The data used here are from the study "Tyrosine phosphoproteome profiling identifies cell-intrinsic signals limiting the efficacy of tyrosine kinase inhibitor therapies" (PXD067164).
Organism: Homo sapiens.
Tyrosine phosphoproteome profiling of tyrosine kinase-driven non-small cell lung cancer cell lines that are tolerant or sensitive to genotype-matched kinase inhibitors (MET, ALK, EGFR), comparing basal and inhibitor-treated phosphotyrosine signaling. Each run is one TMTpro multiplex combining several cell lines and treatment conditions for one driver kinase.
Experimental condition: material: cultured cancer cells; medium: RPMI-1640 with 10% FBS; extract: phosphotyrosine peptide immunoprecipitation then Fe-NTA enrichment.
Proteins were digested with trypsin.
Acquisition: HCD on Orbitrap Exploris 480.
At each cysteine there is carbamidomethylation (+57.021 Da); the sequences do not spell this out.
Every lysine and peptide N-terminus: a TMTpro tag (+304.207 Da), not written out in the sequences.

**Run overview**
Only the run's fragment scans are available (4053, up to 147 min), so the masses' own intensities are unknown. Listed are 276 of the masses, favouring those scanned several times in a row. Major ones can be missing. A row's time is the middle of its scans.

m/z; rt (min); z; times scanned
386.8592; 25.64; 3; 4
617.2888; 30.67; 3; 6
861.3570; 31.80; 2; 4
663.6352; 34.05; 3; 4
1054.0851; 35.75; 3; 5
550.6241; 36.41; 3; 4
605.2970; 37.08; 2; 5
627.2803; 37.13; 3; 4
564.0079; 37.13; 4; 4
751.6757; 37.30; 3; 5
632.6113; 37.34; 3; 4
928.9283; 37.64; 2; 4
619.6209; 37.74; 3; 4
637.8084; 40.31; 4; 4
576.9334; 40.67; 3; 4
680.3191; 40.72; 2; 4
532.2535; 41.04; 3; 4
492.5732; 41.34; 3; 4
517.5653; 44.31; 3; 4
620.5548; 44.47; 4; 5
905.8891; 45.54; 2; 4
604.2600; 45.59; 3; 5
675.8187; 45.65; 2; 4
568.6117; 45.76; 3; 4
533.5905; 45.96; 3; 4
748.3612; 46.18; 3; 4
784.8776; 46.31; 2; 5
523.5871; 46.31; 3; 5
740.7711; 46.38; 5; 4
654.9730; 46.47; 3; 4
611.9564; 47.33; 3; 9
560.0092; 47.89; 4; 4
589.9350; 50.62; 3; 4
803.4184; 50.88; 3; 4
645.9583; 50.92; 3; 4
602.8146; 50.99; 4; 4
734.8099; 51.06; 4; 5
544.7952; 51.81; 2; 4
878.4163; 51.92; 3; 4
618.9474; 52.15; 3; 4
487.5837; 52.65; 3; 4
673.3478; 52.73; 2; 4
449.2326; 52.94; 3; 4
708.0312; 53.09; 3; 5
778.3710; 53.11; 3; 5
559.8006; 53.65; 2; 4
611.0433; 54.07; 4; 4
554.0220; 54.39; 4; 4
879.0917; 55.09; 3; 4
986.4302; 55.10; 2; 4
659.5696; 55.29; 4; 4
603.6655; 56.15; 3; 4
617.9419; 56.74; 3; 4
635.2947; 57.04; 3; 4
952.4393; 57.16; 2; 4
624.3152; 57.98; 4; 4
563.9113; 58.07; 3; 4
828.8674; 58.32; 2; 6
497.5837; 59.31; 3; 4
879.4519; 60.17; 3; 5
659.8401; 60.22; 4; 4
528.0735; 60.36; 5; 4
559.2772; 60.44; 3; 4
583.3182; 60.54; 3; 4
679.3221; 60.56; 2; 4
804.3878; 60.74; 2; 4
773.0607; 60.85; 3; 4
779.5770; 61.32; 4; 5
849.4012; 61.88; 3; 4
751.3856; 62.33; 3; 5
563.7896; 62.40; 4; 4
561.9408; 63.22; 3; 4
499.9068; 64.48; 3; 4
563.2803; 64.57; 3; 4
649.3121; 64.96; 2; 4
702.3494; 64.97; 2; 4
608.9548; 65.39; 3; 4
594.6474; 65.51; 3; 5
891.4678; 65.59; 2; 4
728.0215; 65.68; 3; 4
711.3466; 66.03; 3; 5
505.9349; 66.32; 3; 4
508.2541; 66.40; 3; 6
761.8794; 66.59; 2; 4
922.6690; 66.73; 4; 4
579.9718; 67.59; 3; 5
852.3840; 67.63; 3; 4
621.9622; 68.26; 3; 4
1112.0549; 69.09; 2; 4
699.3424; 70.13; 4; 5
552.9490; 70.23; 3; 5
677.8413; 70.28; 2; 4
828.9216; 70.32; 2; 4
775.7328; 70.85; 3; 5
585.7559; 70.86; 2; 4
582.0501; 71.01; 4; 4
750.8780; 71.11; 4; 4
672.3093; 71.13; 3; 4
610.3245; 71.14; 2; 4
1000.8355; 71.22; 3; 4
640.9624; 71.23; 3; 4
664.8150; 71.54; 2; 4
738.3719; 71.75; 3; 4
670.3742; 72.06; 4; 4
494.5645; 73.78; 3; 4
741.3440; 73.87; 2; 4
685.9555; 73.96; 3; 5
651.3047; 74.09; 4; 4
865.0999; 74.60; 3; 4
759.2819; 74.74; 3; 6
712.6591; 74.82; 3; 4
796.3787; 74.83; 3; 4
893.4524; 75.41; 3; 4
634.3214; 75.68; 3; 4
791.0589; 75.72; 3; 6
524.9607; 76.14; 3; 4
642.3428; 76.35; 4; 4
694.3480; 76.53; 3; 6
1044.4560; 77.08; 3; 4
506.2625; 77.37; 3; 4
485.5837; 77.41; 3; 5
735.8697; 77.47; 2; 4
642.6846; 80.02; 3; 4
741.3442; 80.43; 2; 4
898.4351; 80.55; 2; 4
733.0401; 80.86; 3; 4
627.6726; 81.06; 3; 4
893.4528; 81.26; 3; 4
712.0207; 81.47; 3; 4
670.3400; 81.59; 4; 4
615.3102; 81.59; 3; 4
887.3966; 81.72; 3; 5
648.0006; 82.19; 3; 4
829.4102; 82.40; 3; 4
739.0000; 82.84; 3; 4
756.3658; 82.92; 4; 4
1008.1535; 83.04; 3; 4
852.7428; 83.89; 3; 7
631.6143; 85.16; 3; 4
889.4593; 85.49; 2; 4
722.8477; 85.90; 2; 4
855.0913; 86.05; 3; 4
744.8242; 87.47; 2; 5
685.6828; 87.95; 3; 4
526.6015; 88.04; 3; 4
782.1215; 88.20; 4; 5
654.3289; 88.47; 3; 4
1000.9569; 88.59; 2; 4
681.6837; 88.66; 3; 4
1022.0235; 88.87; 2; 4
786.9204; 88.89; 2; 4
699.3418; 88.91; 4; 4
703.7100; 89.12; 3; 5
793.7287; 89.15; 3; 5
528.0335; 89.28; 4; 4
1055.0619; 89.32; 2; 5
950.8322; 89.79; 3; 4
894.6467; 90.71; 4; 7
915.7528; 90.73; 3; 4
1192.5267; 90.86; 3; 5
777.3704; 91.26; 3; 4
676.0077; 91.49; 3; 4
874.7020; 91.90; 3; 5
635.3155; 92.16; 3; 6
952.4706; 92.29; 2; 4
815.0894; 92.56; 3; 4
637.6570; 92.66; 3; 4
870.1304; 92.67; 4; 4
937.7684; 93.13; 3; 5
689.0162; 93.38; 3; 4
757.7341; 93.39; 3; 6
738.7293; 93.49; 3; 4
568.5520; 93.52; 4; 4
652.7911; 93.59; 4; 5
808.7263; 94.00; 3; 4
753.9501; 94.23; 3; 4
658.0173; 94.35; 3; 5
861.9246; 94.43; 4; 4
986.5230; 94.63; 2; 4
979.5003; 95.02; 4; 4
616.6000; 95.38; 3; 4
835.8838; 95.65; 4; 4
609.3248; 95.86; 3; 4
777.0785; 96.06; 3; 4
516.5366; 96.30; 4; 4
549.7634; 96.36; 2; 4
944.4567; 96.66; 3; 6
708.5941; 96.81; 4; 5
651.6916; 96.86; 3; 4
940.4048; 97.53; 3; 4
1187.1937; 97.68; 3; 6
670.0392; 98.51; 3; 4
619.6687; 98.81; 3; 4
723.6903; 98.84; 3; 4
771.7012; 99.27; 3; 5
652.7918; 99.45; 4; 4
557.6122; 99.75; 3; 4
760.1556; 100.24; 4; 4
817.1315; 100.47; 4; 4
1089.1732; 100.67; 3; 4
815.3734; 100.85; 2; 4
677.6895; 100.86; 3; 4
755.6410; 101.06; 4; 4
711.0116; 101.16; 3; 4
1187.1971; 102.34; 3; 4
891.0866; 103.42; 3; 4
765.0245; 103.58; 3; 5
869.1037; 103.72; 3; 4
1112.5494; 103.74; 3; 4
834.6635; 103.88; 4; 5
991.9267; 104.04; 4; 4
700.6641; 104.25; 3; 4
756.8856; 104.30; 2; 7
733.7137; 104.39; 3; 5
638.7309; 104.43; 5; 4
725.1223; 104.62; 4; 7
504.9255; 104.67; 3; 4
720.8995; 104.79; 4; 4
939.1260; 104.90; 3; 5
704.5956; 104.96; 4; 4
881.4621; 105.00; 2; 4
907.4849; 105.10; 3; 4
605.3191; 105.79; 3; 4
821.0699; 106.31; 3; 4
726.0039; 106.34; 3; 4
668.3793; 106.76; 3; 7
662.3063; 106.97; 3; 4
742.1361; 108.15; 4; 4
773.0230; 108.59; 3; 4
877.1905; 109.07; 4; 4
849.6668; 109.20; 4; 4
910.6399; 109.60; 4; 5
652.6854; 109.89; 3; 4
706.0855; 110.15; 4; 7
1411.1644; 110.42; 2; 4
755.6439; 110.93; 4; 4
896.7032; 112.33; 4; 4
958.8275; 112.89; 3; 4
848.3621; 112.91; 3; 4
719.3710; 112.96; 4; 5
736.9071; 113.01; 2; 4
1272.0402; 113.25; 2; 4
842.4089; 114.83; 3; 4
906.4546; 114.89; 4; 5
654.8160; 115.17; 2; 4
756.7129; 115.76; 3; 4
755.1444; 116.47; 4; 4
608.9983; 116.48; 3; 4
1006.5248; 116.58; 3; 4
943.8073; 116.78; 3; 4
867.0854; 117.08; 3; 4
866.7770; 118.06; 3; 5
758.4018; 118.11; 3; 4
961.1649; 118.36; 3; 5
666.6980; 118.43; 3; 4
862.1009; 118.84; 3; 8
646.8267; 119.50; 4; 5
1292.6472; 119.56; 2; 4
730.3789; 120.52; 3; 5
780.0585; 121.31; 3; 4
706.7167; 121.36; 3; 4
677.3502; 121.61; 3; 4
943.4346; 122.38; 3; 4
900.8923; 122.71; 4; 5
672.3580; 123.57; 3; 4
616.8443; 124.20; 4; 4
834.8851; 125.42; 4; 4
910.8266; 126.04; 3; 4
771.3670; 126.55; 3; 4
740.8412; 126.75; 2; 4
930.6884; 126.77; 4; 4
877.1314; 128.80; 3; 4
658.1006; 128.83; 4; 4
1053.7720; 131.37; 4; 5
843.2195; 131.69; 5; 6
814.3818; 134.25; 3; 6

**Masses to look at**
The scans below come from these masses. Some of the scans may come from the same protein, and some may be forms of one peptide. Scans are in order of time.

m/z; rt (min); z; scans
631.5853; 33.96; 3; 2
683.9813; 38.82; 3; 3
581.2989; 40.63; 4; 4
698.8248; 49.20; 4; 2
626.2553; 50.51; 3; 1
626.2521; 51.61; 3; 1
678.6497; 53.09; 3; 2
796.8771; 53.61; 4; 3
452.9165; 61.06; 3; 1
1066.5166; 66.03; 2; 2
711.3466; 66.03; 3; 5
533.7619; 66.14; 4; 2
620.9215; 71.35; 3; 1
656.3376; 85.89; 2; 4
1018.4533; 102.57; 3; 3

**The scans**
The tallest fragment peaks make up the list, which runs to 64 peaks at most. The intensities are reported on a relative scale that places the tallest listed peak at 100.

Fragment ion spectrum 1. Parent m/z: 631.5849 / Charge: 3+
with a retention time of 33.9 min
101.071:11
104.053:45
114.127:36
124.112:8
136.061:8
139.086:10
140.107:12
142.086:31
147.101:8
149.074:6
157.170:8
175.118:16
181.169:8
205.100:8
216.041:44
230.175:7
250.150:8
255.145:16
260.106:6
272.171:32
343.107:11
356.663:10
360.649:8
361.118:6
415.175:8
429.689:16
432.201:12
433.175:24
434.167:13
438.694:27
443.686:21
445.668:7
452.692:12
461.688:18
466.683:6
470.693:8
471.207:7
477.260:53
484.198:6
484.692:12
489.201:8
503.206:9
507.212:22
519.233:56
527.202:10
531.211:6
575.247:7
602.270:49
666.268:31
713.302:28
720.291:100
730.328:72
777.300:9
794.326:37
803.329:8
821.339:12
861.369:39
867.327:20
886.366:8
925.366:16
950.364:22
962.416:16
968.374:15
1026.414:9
Peak annotations: {"b3": 720.291, "y6-CH4SO": 730.328, "y4": 519.233, "b2": 477.260, "y5-CH4SO": 602.270, "immonium M": 104.053, "immonium Y(ph)": 216.041, "y7-CH4SO": 861.369, "y6": 794.326, "y2": 272.171, "y5": 666.268, "b5-H2O": 950.364, "b4": 867.327, "y1": 175.118, "y8-CH4SO": 962.416, "y2-NH3": 255.145, "y7": 925.366, "b5": 968.374, "y3": 432.201, "immonium Q": 101.071, "y6-NH3": 777.300, "y8": 1026.414, "y3-NH3": 415.175, "b4-CH4SO": 803.329, "MQ internal": 260.106}
Peptide call: GDY[Phospho]M[Oxidation]TMQM[Oxidation]SCPR
Certainty: secure

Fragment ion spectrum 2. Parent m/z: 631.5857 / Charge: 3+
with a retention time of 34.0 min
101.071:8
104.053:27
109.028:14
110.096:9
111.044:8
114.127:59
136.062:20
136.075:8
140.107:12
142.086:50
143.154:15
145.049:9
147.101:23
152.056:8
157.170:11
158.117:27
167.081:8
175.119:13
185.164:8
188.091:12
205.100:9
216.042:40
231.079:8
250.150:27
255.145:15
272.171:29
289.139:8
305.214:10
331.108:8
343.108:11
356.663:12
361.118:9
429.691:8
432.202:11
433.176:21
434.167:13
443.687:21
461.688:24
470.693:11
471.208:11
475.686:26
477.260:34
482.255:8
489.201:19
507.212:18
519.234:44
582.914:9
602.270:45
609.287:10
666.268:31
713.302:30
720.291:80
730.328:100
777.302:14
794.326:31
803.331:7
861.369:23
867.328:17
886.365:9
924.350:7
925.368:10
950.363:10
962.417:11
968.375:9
Same precursor as scan 1 and at about the same time. Shared peaks include scan 1's b5, y1, y2, y3, y4, y5, y6 and y7.
Peak annotations: {"y6-CH4SO": 730.328, "b3": 720.291, "y5-CH4SO": 602.270, "y4": 519.234, "immonium Y(ph)": 216.042, "b2": 477.260, "y6": 794.326, "y5": 666.268, "y2": 272.171, "immonium M": 104.053, "y7-CH4SO": 861.369, "b4": 867.328, "y2-NH3": 255.145, "y6-NH3": 777.302, "y1": 175.119, "y3": 432.202, "y8-CH4SO": 962.417, "b5-H2O": 950.363, "y7": 925.368, "tag ion": 305.214, "b5": 968.375, "immonium Y": 136.075, "immonium Q": 101.071, "b4-CH4SO": 803.331}
Peptide call: GDY[Phospho]M[Oxidation]TMQM[Oxidation]SCPR
Certainty: secure

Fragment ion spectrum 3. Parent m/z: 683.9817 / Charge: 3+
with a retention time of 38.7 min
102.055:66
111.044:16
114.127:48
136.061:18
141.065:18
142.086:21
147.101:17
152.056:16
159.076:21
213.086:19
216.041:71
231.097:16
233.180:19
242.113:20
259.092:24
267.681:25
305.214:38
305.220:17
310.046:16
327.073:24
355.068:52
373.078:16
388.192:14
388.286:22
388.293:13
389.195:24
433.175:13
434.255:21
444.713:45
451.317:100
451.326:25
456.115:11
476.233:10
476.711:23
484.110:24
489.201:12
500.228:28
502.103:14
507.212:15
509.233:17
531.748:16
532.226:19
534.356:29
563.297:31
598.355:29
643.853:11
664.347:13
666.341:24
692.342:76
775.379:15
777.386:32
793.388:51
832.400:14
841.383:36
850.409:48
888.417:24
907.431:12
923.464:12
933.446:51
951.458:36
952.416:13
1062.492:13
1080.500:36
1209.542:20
Peak annotations: {"y1": 451.317, "b3": 692.342, "immonium Y(ph)": 216.041, "immonium E": 102.055, "b4": 793.388, "b6-H2O": 933.446, "b5": 850.409, "tag ion": 305.214, "y3": 841.383, "b7": 1080.500, "b6": 951.458, "y3-CH4SO": 777.386, "b2": 563.297, "y2-CH4SO": 534.356, "y2": 598.355, "y4-H2O 2+": 476.711, "b1": 434.255, "b8": 1209.542, "b4-H2O": 775.379, "b5-H2O": 832.400, "b7-H2O": 1062.492, "y4-H2O": 952.416, "a3": 664.347, "a6": 923.464}
Peptide call: EEETGTEEY[Phospho]M[Oxidation]K
Certainty: secure

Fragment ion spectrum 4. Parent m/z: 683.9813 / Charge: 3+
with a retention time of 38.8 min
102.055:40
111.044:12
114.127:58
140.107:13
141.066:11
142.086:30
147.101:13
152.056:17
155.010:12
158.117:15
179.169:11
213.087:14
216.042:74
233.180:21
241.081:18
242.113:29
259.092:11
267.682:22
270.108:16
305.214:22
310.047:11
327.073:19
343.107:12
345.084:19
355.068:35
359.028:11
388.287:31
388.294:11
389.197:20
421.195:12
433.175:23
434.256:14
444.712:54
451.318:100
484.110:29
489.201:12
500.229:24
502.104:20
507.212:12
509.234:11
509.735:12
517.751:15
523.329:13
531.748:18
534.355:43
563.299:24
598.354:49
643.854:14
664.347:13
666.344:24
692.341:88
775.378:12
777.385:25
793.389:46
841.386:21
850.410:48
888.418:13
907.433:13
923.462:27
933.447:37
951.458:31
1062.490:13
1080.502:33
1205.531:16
Same precursor as scan 3 and at about the same time. Recurring here: scan 3's b3, b4, b5, b6, b7, y1, y2 and y3.
Peak annotations: {"y1": 451.318, "b3": 692.341, "immonium Y(ph)": 216.042, "y2": 598.354, "b5": 850.410, "b4": 793.389, "y2-CH4SO": 534.355, "immonium E": 102.055, "b6-H2O": 933.447, "b7": 1080.502, "b6": 951.458, "a6": 923.462, "y3-CH4SO": 777.385, "b2": 563.299, "tag ion": 305.214, "y3": 841.386, "y3-CH4SO 2+": 389.197, "b1": 434.256, "a3": 664.347, "b7-H2O": 1062.490, "b4-H2O": 775.378, "y3 2+": 421.195}
Peptide call: EEETGTEEY[Phospho]M[Oxidation]K
Certainty: secure

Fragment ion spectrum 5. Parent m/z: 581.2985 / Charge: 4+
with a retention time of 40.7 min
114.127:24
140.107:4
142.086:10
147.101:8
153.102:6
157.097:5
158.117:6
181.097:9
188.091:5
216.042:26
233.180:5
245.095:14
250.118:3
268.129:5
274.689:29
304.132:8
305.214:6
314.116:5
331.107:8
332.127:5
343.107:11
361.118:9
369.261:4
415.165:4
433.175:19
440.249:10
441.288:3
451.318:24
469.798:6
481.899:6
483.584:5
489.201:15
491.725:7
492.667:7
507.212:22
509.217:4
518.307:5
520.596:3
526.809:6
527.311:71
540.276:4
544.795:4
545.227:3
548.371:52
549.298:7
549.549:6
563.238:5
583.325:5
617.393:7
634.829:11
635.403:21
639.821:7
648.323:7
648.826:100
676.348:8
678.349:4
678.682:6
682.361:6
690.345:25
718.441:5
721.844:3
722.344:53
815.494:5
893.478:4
Peak annotations: {"b6 2+": 648.826, "b5 2+": 527.311, "b7 2+": 722.344, "y2": 548.371, "y2 2+": 274.689, "immonium Y(ph)": 216.042, "y1": 451.318, "y3": 635.403, "M[Oxidation]P internal": 245.095, "y5 2+": 440.249, "b6-H2O 2+": 639.821, "y3-H2O": 617.393, "b4 2+": 469.798, "tag ion": 305.214, "PM[Oxidation]S internal": 332.127, "PM[Oxidation]S-H2O internal": 314.116, "b5-H2O 2+": 518.307, "y5-CH4SO": 815.494, "y4-CH4SO": 718.441, "b1 2+": 369.261, "b3 2+": 441.288}
Peptide call: KGSGDY[Phospho]M[Oxidation]PM[Oxidation]SPK
Certainty: secure

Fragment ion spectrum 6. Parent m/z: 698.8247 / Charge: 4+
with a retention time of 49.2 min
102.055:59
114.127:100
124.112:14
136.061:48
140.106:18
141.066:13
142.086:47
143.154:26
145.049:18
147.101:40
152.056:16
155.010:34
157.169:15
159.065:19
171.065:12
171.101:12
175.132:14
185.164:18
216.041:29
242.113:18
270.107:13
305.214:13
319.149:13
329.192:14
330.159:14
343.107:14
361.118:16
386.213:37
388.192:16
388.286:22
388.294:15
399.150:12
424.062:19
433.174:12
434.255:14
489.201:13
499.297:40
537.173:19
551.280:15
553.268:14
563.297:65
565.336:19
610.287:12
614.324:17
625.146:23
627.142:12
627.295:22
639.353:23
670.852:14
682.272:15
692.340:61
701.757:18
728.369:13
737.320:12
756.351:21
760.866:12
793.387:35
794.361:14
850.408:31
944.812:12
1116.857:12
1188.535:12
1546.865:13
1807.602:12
Relative to scan 3, this peptide measures about 742.35 Da heavier. Recurring here: that scan's b1, b2, b3, b4 and b5.
Peak annotations: {"b2": 563.297, "b3": 692.340, "immonium E": 102.055, "y5": 499.297, "y4": 386.213, "b4": 793.387, "b5": 850.408, "immonium Y(ph)": 216.041, "y6": 614.324, "b1": 434.255, "y3": 329.192, "y9 2+": 670.852, "tag ion": 305.214, "M[Oxidation]DLG internal": 433.174}
Peptide call: EEETGTEEY[Phospho]M[Oxidation]KM[Oxidation]DLGPGR
Certainty: probable
Competing matches: EEETGT[Phospho]EEYM[Oxidation]KM[Oxidation]DLGPGR (outside chance)
Same sequence; the site is what is uncertain.

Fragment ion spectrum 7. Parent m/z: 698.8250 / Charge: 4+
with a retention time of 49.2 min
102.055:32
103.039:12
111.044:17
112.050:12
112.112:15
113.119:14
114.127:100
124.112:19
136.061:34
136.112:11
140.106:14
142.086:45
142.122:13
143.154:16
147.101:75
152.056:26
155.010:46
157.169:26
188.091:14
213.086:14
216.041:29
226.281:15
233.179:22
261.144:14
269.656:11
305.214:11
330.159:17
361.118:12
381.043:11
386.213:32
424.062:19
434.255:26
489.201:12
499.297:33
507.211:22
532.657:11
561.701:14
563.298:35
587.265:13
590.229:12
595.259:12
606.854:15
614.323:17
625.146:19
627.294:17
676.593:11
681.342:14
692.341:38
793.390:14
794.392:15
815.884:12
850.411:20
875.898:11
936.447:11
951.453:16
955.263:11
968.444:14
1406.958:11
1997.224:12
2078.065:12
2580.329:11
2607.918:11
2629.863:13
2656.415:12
The same precursor as scan 6 and at about the same time. Recurring here: scan 6's b1, b2, b3, b4, b5, y4, y5 and y6.
Peak annotations: {"b3": 692.341, "b2": 563.298, "y5": 499.297, "immonium E": 102.055, "y4": 386.213, "immonium Y(ph)": 216.041, "b1": 434.255, "b5": 850.411, "y6": 614.323, "b6": 951.453, "b4": 793.390, "tag ion": 305.214}
Peptide call: EEETGTEEY[Phospho]M[Oxidation]KM[Oxidation]DLGPGR
Certainty: secure

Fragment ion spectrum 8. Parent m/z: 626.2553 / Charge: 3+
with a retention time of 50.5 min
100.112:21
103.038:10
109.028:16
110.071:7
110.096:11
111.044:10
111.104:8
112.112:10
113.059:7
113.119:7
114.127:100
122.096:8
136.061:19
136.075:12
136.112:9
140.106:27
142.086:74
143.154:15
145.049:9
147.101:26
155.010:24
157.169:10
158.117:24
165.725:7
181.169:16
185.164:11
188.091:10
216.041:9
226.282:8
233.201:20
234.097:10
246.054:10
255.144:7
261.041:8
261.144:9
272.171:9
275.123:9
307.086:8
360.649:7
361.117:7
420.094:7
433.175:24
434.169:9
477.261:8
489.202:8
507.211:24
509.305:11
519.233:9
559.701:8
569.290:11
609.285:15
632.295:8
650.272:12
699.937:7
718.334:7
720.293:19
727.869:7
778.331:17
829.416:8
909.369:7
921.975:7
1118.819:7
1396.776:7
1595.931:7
Relative to scan 1, the neutral mass is about 15.99 Da lighter. Shared peaks include that scan's b2, b3, y2 and y4. Shifted by that mass: scan 1's y5 to 650.272, y6 to 778.331, y7 to 909.369.
Peak annotations: {"b3": 720.293, "y6": 778.331, "immonium Y": 136.075, "y5": 650.272, "y2": 272.171, "y4": 519.233, "immonium Y(ph)": 216.041, "b2": 477.261, "y7": 909.369, "y2-NH3": 255.144}
Peptide call: GDY[Phospho]M[Oxidation]TMQMSCPR
Certainty: probable

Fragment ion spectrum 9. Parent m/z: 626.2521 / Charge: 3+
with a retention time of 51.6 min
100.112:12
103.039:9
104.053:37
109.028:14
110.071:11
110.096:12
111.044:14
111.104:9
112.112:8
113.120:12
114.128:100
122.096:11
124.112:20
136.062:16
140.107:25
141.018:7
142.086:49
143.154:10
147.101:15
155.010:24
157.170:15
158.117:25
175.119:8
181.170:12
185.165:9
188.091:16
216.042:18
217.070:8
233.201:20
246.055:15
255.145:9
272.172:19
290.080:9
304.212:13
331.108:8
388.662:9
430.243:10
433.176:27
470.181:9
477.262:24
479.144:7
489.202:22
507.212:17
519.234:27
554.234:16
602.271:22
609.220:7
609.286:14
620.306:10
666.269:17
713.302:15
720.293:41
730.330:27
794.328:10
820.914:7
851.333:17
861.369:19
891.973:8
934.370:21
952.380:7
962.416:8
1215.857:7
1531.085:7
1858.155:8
The same precursor as scan 8. A modification may sit on another residue here, which would move the fragments between the two sites. Recurring here: scan 8's b2, b3, y2 and y4.
Peak annotations: {"b3": 720.293, "immonium M": 104.053, "y6-CH4SO": 730.330, "y4": 519.234, "b2": 477.262, "y5-CH4SO": 602.271, "b5-H2O": 934.370, "y7-CH4SO": 861.369, "y2": 272.172, "immonium Y(ph)": 216.042, "y5": 666.269, "b4": 851.333, "y6": 794.328, "y2-NH3": 255.145, "y6-H2O 2+": 388.662, "y1": 175.119, "y8-CH4SO": 962.416, "b5": 952.380}
Peptide call: GDY[Phospho]MTMQM[Oxidation]SCPR
Certainty: secure

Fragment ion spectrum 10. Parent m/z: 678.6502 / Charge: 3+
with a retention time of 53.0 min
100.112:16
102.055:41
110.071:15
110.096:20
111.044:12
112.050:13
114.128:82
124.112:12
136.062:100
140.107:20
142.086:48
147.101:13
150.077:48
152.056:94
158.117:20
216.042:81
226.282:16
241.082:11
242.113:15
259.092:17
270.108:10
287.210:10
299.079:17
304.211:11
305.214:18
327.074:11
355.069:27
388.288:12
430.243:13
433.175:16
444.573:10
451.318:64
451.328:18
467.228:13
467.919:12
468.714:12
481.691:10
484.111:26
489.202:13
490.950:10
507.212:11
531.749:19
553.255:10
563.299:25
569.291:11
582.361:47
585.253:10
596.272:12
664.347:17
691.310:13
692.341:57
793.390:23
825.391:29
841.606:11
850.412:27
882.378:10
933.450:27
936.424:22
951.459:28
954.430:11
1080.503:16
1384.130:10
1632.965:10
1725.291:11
Compared with scan 4, this peptide measures about 15.99 Da lighter. Shared peaks include that scan's b2, b3, b4, b5, b6, b7 and y1. Moved by the same mass: scan 4's y2 to 582.361, y3 to 825.391.
Peak annotations: {"immonium Y(ph)": 216.042, "y1": 451.318, "b3": 692.341, "y2": 582.361, "immonium E": 102.055, "y3": 825.391, "b6": 951.459, "b5": 850.412, "b6-H2O": 933.450, "b2": 563.299, "b4": 793.390, "y4-H2O": 936.424, "tag ion": 305.214, "a3": 664.347, "b7": 1080.503, "y4-H2O 2+": 468.714, "y4": 954.430}
Peptide call: EEETGTEEY[Phospho]MK
Certainty: secure

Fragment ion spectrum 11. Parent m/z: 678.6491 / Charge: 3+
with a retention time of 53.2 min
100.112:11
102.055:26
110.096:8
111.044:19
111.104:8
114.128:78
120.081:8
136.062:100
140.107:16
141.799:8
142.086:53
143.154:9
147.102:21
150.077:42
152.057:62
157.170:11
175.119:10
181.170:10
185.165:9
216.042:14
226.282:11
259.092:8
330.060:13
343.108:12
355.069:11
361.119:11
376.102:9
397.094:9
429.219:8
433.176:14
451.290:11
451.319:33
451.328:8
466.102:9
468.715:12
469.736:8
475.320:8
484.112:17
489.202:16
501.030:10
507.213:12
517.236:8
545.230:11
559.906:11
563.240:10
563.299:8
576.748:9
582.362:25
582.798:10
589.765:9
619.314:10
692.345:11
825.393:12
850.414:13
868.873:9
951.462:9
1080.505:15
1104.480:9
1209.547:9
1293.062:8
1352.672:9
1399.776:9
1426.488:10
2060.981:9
Same precursor as scan 10 and at about the same time. The peaks in common include scan 10's b2, b3, b5, b6, b7, y1, y2 and y3.
Peak annotations: {"y1": 451.319, "immonium E": 102.055, "y2": 582.362, "b7": 1080.505, "immonium Y(ph)": 216.042, "b5": 850.414, "y4-H2O 2+": 468.715, "y3": 825.393, "b3": 692.345, "b6": 951.462, "b8": 1209.547, "b2": 563.299}
Peptide call: EEETGTEEY[Phospho]MK
Certainty: probable

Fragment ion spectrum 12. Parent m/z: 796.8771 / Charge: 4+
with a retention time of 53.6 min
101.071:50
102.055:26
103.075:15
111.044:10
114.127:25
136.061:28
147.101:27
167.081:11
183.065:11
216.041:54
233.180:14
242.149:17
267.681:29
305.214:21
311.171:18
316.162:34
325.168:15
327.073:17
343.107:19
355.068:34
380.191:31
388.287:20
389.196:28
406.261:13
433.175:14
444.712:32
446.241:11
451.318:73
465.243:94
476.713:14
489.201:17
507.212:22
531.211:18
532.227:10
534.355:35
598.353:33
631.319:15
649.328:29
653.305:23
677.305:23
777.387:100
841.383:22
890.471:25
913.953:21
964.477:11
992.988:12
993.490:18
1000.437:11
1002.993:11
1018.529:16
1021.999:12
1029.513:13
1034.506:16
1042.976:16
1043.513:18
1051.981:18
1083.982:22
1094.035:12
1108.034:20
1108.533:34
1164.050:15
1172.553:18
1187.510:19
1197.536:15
Relative to scan 3, the neutral mass is about 1134.56 Da heavier. The peaks in common include that scan's y1, y2 and y3.
Peak annotations: {"b4": 777.387, "b1": 465.243, "y1": 451.318, "immonium Y(ph)": 216.041, "immonium Q": 101.071, "y2-CH4SO": 534.355, "b17 2+ isotope": 1108.533, "y2": 598.353, "b3": 649.328, "immonium E": 102.055, "b5": 890.471, "y3": 841.383, "y15 2+": 1083.982, "tag ion": 305.214, "b13 2+": 913.953, "b17 2+": 1108.034, "b16 2+": 1043.513, "y15-CH4SO 2+": 1051.981, "b18 2+": 1172.553, "b15 2+ isotope": 993.490, "b16-H2O 2+": 1034.506, "b6": 1018.529, "b3-H2O": 631.319, "b18-NH3 2+": 1164.050, "y4-H2O 2+": 476.713, "b15 2+": 992.988, "b14 2+": 964.477}
Peptide call: CPSQLQPAPREEETGTEEY[Phospho]M[Oxidation]K
Certainty: secure

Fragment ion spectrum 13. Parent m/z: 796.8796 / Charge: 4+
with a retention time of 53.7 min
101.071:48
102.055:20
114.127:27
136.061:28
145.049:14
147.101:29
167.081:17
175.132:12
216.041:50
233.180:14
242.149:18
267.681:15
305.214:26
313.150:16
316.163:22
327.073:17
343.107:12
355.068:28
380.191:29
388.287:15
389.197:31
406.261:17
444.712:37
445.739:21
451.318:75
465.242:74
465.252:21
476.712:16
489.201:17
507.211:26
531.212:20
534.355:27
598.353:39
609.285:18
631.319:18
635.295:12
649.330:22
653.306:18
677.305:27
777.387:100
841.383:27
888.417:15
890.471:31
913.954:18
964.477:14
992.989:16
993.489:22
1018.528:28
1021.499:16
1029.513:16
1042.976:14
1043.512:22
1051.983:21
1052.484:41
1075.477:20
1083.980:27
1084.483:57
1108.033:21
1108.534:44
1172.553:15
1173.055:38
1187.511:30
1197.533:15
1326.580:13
Same precursor as scan 12 and at about the same time. The peaks in common include that scan's b15 2+, b16 2+, b17 2+, b18 2+, y1, y2, y3 and y15 2+.
Peak annotations: {"b4": 777.387, "y1": 451.318, "b1": 465.242, "y15 2+ isotope": 1084.483, "immonium Y(ph)": 216.041, "immonium Q": 101.071, "b17 2+ isotope": 1108.534, "y15-CH4SO 2+ isotope": 1052.484, "y2": 598.353, "b18 2+ isotope": 1173.055, "b5": 890.471, "b6": 1018.528, "y2-CH4SO": 534.355, "y15 2+": 1083.980, "y3": 841.383, "tag ion": 305.214, "b3": 649.330, "b15 2+ isotope": 993.489, "b16 2+": 1043.512, "b17 2+": 1108.033, "y15-CH4SO 2+": 1051.983, "immonium E": 102.055, "y15-NH3 2+": 1075.477, "b3-H2O": 631.319, "b13 2+": 913.954, "b15 2+": 992.989, "y4-H2O 2+": 476.712, "PSQ internal": 313.150, "b18 2+": 1172.553, "b14 2+": 964.477}
Peptide call: CPSQLQPAPREEETGTEEY[Phospho]M[Oxidation]K
Certainty: secure

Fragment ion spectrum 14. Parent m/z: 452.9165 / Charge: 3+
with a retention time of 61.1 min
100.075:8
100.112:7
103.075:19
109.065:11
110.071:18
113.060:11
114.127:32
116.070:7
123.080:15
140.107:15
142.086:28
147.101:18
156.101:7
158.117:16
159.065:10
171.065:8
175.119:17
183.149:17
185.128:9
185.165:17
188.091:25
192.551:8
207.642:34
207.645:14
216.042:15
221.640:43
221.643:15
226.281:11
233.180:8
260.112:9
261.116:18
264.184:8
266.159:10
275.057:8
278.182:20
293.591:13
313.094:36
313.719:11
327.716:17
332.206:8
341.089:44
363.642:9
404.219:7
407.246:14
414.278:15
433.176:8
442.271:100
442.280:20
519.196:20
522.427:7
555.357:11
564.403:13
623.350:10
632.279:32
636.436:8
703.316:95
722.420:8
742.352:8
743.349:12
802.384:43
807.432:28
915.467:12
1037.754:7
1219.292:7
Peak annotations: {"b1": 442.271, "y5": 703.316, "y6": 802.384, "b1 2+": 221.640, "y4": 632.279, "b2 2+": 278.182, "y3": 519.196, "immonium H": 110.071, "b3 2+": 327.716, "y1": 175.119, "immonium Y(ph)": 216.042, "a1": 414.278, "y7": 915.467, "b2": 555.357}
Peptide call: HLVALY[Phospho]TR
Certainty: secure

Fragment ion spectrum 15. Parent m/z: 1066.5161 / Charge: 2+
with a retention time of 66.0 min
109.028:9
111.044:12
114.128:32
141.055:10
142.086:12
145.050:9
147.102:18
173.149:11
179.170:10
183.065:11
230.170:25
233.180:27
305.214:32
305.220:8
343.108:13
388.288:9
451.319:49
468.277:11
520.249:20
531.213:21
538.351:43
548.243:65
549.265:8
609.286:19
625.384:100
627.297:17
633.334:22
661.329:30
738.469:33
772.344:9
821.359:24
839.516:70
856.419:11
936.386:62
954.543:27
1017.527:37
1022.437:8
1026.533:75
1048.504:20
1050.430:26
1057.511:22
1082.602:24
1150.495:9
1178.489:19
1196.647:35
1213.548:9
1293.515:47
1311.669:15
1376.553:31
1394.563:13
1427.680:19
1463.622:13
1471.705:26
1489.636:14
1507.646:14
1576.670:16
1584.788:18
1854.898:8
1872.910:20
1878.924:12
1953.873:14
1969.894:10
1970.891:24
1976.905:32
Peak annotations: {"y3": 625.384, "y5": 839.516, "b1": 548.243, "b4": 936.386, "y1": 451.319, "b7": 1293.515, "y2": 538.351, "p-H3PO4 2+": 1017.527, "y8": 1196.647, "y4": 738.469, "tag ion": 305.214, "b8-H2O": 1376.553, "b2": 661.329, "y6": 954.543, "b5": 1050.430, "y10": 1471.705, "b3": 821.359, "y7": 1082.602, "p-H2O 2+": 1057.511, "a2": 633.334, "a1": 520.249, "b6": 1178.489, "y11": 1584.788, "b10-H2O": 1576.670, "y9": 1311.669, "b9-H2O": 1489.636, "b9": 1507.646, "b8": 1394.563, "a6": 1150.495, "a5": 1022.437}
Peptide call: Y[Phospho]ICDNQDTISSK
Certainty: secure

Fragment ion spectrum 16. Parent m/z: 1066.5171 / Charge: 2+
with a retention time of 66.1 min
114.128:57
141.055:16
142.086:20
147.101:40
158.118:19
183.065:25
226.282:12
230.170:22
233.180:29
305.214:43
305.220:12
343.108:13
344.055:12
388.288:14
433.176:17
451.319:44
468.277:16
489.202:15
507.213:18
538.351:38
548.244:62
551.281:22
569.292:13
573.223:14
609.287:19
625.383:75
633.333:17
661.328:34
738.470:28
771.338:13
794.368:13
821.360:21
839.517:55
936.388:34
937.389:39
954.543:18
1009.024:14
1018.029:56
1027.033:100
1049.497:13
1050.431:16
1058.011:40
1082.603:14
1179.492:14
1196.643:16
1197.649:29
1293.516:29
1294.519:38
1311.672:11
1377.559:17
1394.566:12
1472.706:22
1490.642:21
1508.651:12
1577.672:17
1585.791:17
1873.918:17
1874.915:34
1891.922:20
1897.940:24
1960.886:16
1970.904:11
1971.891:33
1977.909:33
The same precursor as scan 15 and at about the same time. The peaks in common include that scan's y2, y3, y4, y5, y6, y7, y8 and y9.
Peak annotations: {"y3": 625.383, "b1": 548.244, "y5": 839.517, "y1": 451.319, "tag ion": 305.214, "p-NH3 2+": 1058.011, "b4 isotope": 937.389, "y2": 538.351, "b7 isotope": 1294.519, "b2": 661.328, "b4": 936.388, "b7": 1293.516, "y4": 738.470, "b3": 821.360, "y6": 954.543, "a2": 633.333, "b5": 1050.431, "y8": 1196.643, "y7": 1082.603, "b8": 1394.566, "y9": 1311.672}
Peptide call: Y[Phospho]ICDNQDTISSK
Certainty: secure

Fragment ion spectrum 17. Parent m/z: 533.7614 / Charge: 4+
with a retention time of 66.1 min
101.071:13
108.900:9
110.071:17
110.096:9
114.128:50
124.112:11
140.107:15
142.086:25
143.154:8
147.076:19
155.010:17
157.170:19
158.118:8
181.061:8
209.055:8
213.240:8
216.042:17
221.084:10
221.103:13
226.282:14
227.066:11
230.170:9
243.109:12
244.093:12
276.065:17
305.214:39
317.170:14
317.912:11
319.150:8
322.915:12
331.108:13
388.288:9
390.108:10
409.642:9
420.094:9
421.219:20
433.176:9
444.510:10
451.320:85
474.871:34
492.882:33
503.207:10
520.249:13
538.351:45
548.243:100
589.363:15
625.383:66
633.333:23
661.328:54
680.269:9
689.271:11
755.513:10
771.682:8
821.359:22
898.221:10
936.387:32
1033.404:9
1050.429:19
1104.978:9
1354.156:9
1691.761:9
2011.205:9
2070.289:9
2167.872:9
The same neutral mass as scan 15, in a different charge state and at about the same time. Recurring here: scan 15's b1, b2, b3, b4, b5, y1, y2 and y3.
Peak annotations: {"b1": 548.243, "y1": 451.320, "y3": 625.383, "b2": 661.328, "y2": 538.351, "tag ion": 305.214, "b4": 936.387, "a2": 633.333, "b3": 821.359, "b5": 1050.429, "immonium Y(ph)": 216.042, "immonium Q": 101.071, "a1": 520.249, "CDN internal": 390.108, "b5-NH3": 1033.404}
Peptide call: Y[Phospho]ICDNQDTISSK
Certainty: secure

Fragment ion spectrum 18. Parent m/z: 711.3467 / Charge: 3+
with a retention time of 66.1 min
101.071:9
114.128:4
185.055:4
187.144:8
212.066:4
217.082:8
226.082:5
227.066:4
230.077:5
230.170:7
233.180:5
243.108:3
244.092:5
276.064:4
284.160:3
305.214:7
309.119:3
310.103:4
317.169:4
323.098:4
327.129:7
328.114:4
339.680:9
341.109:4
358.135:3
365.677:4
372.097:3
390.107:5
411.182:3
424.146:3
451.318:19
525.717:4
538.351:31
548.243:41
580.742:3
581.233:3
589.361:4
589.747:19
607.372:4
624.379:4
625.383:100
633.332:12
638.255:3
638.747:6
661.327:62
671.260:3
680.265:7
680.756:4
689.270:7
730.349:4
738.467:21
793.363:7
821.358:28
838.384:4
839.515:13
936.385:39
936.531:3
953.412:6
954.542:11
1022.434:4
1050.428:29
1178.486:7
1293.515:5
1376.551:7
The same neutral mass as scan 15, at another charge and at about the same time. Recurring here: scan 15's b6, b7, y1, y2, y3, y4, y5 and y6.
Peak annotations: {"y3": 625.383, "b2": 661.327, "b1": 548.243, "b4": 936.385, "y2": 538.351, "b5": 1050.428, "b3": 821.358, "y4": 738.467, "y1": 451.318, "y5": 839.515, "a2": 633.332, "y6": 954.542, "immonium Q": 101.071, "DT internal": 217.082, "b6": 1178.486, "tag ion": 305.214, "b8-H2O": 1376.551, "a3": 793.363, "DN internal": 230.077, "CDN internal": 390.107, "b7": 1293.515, "QD internal": 244.092, "y3-H2O": 607.372, "a5": 1022.434, "CD internal": 276.064, "NQ internal": 243.108, "y6-H2O": 936.531, "DNQ internal": 358.135}
Peptide call: Y[Phospho]ICDNQDTISSK
Certainty: secure

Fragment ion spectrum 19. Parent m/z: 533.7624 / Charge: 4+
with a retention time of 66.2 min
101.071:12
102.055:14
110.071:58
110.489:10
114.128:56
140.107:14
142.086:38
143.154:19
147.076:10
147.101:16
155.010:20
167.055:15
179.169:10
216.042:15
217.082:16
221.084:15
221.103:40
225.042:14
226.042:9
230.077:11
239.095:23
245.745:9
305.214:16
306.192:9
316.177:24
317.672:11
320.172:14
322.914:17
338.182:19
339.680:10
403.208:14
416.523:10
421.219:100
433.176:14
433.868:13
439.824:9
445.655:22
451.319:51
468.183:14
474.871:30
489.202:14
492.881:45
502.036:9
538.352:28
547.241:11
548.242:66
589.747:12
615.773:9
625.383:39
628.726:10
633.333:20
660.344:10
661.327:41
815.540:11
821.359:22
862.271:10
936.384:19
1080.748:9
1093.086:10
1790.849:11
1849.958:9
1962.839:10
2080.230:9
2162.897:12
The same neutral mass as scan 16, at another charge and at about the same time. The peaks in common include scan 16's b1, b2, b3, b4, y1, y2 and y3.
Peak annotations: {"b1": 548.242, "y1": 451.319, "b2": 661.327, "y3": 625.383, "y2": 538.352, "b3": 821.359, "a2": 633.333, "b4": 936.384, "tag ion": 305.214, "immonium Y(ph)": 216.042, "immonium Q": 101.071}
Peptide call: Y[Phospho]ICDNQDTISSK
Certainty: secure

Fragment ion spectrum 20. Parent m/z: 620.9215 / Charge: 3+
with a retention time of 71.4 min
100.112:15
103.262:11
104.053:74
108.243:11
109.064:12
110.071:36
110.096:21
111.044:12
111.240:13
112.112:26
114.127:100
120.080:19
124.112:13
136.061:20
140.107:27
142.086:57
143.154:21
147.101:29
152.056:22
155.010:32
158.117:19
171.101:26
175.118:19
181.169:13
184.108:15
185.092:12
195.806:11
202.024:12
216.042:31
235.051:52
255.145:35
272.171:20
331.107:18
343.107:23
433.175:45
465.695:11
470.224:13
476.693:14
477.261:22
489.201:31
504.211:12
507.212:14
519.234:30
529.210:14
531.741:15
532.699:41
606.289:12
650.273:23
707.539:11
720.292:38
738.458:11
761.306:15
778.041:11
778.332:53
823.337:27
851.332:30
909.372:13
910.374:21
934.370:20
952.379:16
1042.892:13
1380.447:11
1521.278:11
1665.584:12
Against scan 9, this peptide measures about 15.99 Da lighter. Recurring here: that scan's b2, b3, b4, b5, y1, y2 and y4. Shifted by that mass: scan 9's y5 to 650.273, y6 to 778.332.
Peak annotations: {"immonium M": 104.053, "y6": 778.332, "b3": 720.292, "y2-NH3": 255.145, "immonium Y(ph)": 216.042, "y4": 519.234, "b4": 851.332, "a4": 823.337, "y5": 650.273, "b2": 477.261, "y2": 272.171, "b5-H2O": 934.370, "y1": 175.118, "b5": 952.379, "y6-NH3": 761.306, "y7": 909.372}
Peptide call: GDY[Phospho]MTMQMSCPR
Certainty: secure

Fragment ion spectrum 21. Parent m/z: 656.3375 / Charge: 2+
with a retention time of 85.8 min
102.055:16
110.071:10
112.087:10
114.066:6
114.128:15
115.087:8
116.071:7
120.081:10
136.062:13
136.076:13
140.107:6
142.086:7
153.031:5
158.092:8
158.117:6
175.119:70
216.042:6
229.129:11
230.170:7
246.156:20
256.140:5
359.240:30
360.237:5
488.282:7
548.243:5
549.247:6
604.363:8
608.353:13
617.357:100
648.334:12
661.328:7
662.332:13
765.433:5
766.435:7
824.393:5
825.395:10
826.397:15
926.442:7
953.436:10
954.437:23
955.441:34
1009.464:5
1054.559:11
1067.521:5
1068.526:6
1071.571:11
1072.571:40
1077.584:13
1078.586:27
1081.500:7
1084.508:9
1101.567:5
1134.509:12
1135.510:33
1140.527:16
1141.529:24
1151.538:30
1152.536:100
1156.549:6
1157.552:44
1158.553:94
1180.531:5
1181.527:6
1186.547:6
Peak annotations: {"y1": 175.119, "y3": 359.240, "y2": 246.156, "immonium E": 102.055, "immonium Y": 136.076, "y2-NH3": 229.129, "immonium R-NH3": 112.087, "b4": 953.436, "y1-NH3": 158.092, "y4": 488.282, "b2": 661.328, "immonium Y(ph)": 216.042, "b1": 548.243, "b3": 824.393}
Peptide call: Y[Phospho]LYEIAR
Certainty: secure

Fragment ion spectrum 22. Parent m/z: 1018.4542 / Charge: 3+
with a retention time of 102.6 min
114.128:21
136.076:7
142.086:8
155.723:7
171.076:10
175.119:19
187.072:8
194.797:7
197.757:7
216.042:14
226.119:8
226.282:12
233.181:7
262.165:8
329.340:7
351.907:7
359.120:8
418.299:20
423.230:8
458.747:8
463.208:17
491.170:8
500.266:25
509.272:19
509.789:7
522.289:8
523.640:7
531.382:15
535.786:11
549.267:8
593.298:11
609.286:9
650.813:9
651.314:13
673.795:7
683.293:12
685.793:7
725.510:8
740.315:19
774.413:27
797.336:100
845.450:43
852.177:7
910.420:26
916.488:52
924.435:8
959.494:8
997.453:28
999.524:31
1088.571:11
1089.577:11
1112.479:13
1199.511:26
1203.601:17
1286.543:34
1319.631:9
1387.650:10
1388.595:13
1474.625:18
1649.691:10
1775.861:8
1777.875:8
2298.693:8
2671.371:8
Peak annotations: {"y8": 797.336, "b5": 916.488, "b4": 845.450, "y13": 1286.543, "b6-H2O": 999.524, "y10": 997.453, "b3": 774.413, "y9": 910.420, "y12": 1199.511, "b1": 418.299, "y1": 175.119, "y7": 740.315, "y15": 1474.625, "y4": 463.208, "b8": 1203.601, "b2": 531.382, "immonium Y(ph)": 216.042, "y11": 1112.479, "y6": 683.293, "b7 isotope": 1089.577, "b7": 1088.571, "b10-H2O": 1387.650, "AD internal": 187.072, "immonium Y": 136.076}
Peptide call: LLY[Phospho]AATADDSSSSTSSDSLGGGYCGAR
Certainty: secure

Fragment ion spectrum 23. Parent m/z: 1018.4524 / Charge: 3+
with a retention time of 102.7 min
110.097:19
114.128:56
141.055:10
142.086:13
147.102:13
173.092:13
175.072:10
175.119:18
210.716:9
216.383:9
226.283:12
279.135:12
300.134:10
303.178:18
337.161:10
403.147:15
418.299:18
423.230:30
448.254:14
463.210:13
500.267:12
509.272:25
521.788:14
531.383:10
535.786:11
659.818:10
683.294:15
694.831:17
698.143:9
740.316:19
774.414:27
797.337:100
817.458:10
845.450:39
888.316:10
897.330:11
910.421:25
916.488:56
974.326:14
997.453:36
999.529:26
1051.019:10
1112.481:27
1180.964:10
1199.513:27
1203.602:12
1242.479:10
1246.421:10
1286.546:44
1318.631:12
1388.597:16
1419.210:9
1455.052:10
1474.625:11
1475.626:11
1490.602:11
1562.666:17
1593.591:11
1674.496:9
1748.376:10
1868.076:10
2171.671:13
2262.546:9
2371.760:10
Same precursor as scan 22 and at about the same time. Recurring here: that scan's y7, y8, y9, y10, y11, y12, y13 and y15.
Peak annotations: {"y8": 797.337, "b5": 916.488, "y13": 1286.546, "b4": 845.450, "y10": 997.453, "b3": 774.414, "y12": 1199.513, "y11": 1112.481, "b6-H2O": 999.529, "y9": 910.421, "y7": 740.316, "y3": 303.178, "b1": 418.299, "y1": 175.119, "y6": 683.294, "TADD internal": 403.147, "y4": 463.210, "AT internal": 173.092, "b9": 1318.631, "b8": 1203.602, "y15 isotope": 1475.626, "y15": 1474.625, "b2": 531.383, "a4": 817.458, "SS internal": 175.072}
Peptide call: LLY[Phospho]AATADDSSSSTSSDSLGGGYCGAR
Certainty: secure

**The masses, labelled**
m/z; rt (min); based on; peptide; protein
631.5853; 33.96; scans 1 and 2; GDY[Phospho]M[Oxidation]TMQM[Oxidation]SCPR; IRS1
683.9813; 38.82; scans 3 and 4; EEETGTEEY[Phospho]M[Oxidation]K; IRS1
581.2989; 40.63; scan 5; KGSGDY[Phospho]M[Oxidation]PM[Oxidation]SPK; IRS1
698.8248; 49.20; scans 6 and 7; EEETGTEEY[Phospho]M[Oxidation]KM[Oxidation]DLGPGR; IRS1
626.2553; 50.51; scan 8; GDY[Phospho]M[Oxidation]TMQMSCPR; IRS1
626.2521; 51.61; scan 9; GDY[Phospho]MTMQM[Oxidation]SCPR; IRS1
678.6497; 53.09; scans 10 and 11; EEETGTEEY[Phospho]MK; IRS1
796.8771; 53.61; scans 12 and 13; CPSQLQPAPREEETGTEEY[Phospho]M[Oxidation]K; IRS1
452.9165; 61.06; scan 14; HLVALY[Phospho]TR; IRS1
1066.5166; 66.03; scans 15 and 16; Y[Phospho]ICDNQDTISSK; ALB of Bos taurus, a contaminant
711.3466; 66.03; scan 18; Y[Phospho]ICDNQDTISSK; ALB of Bos taurus, a contaminant
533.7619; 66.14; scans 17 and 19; Y[Phospho]ICDNQDTISSK; ALB of Bos taurus, a contaminant
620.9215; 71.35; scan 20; GDY[Phospho]MTMQMSCPR; IRS1
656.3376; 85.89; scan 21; Y[Phospho]LYEIAR; ALB of Bos taurus, a contaminant
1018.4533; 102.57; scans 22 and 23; LLY[Phospho]AATADDSSSSTSSDSLGGGYCGAR; IRS1

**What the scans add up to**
- Scans 1, 2, 3, 4, 5, 6, 7, 8, 9, 10, 11, 12, 13, 14, 20, 22 and 23: 7 peptides of Insulin receptor substrate 1 (IRS1, P35568). These scans cover residues 82-89, 627-638, 798-824, 923-950 and 987-998 of its 1242 residues.
- Scans 15, 16, 17, 18, 19 and 21: 2 peptides of Albumin (ALB, P02769, Bos taurus), a common contaminant. These scans cover residues 161-167 and 286-297 of its 607 residues.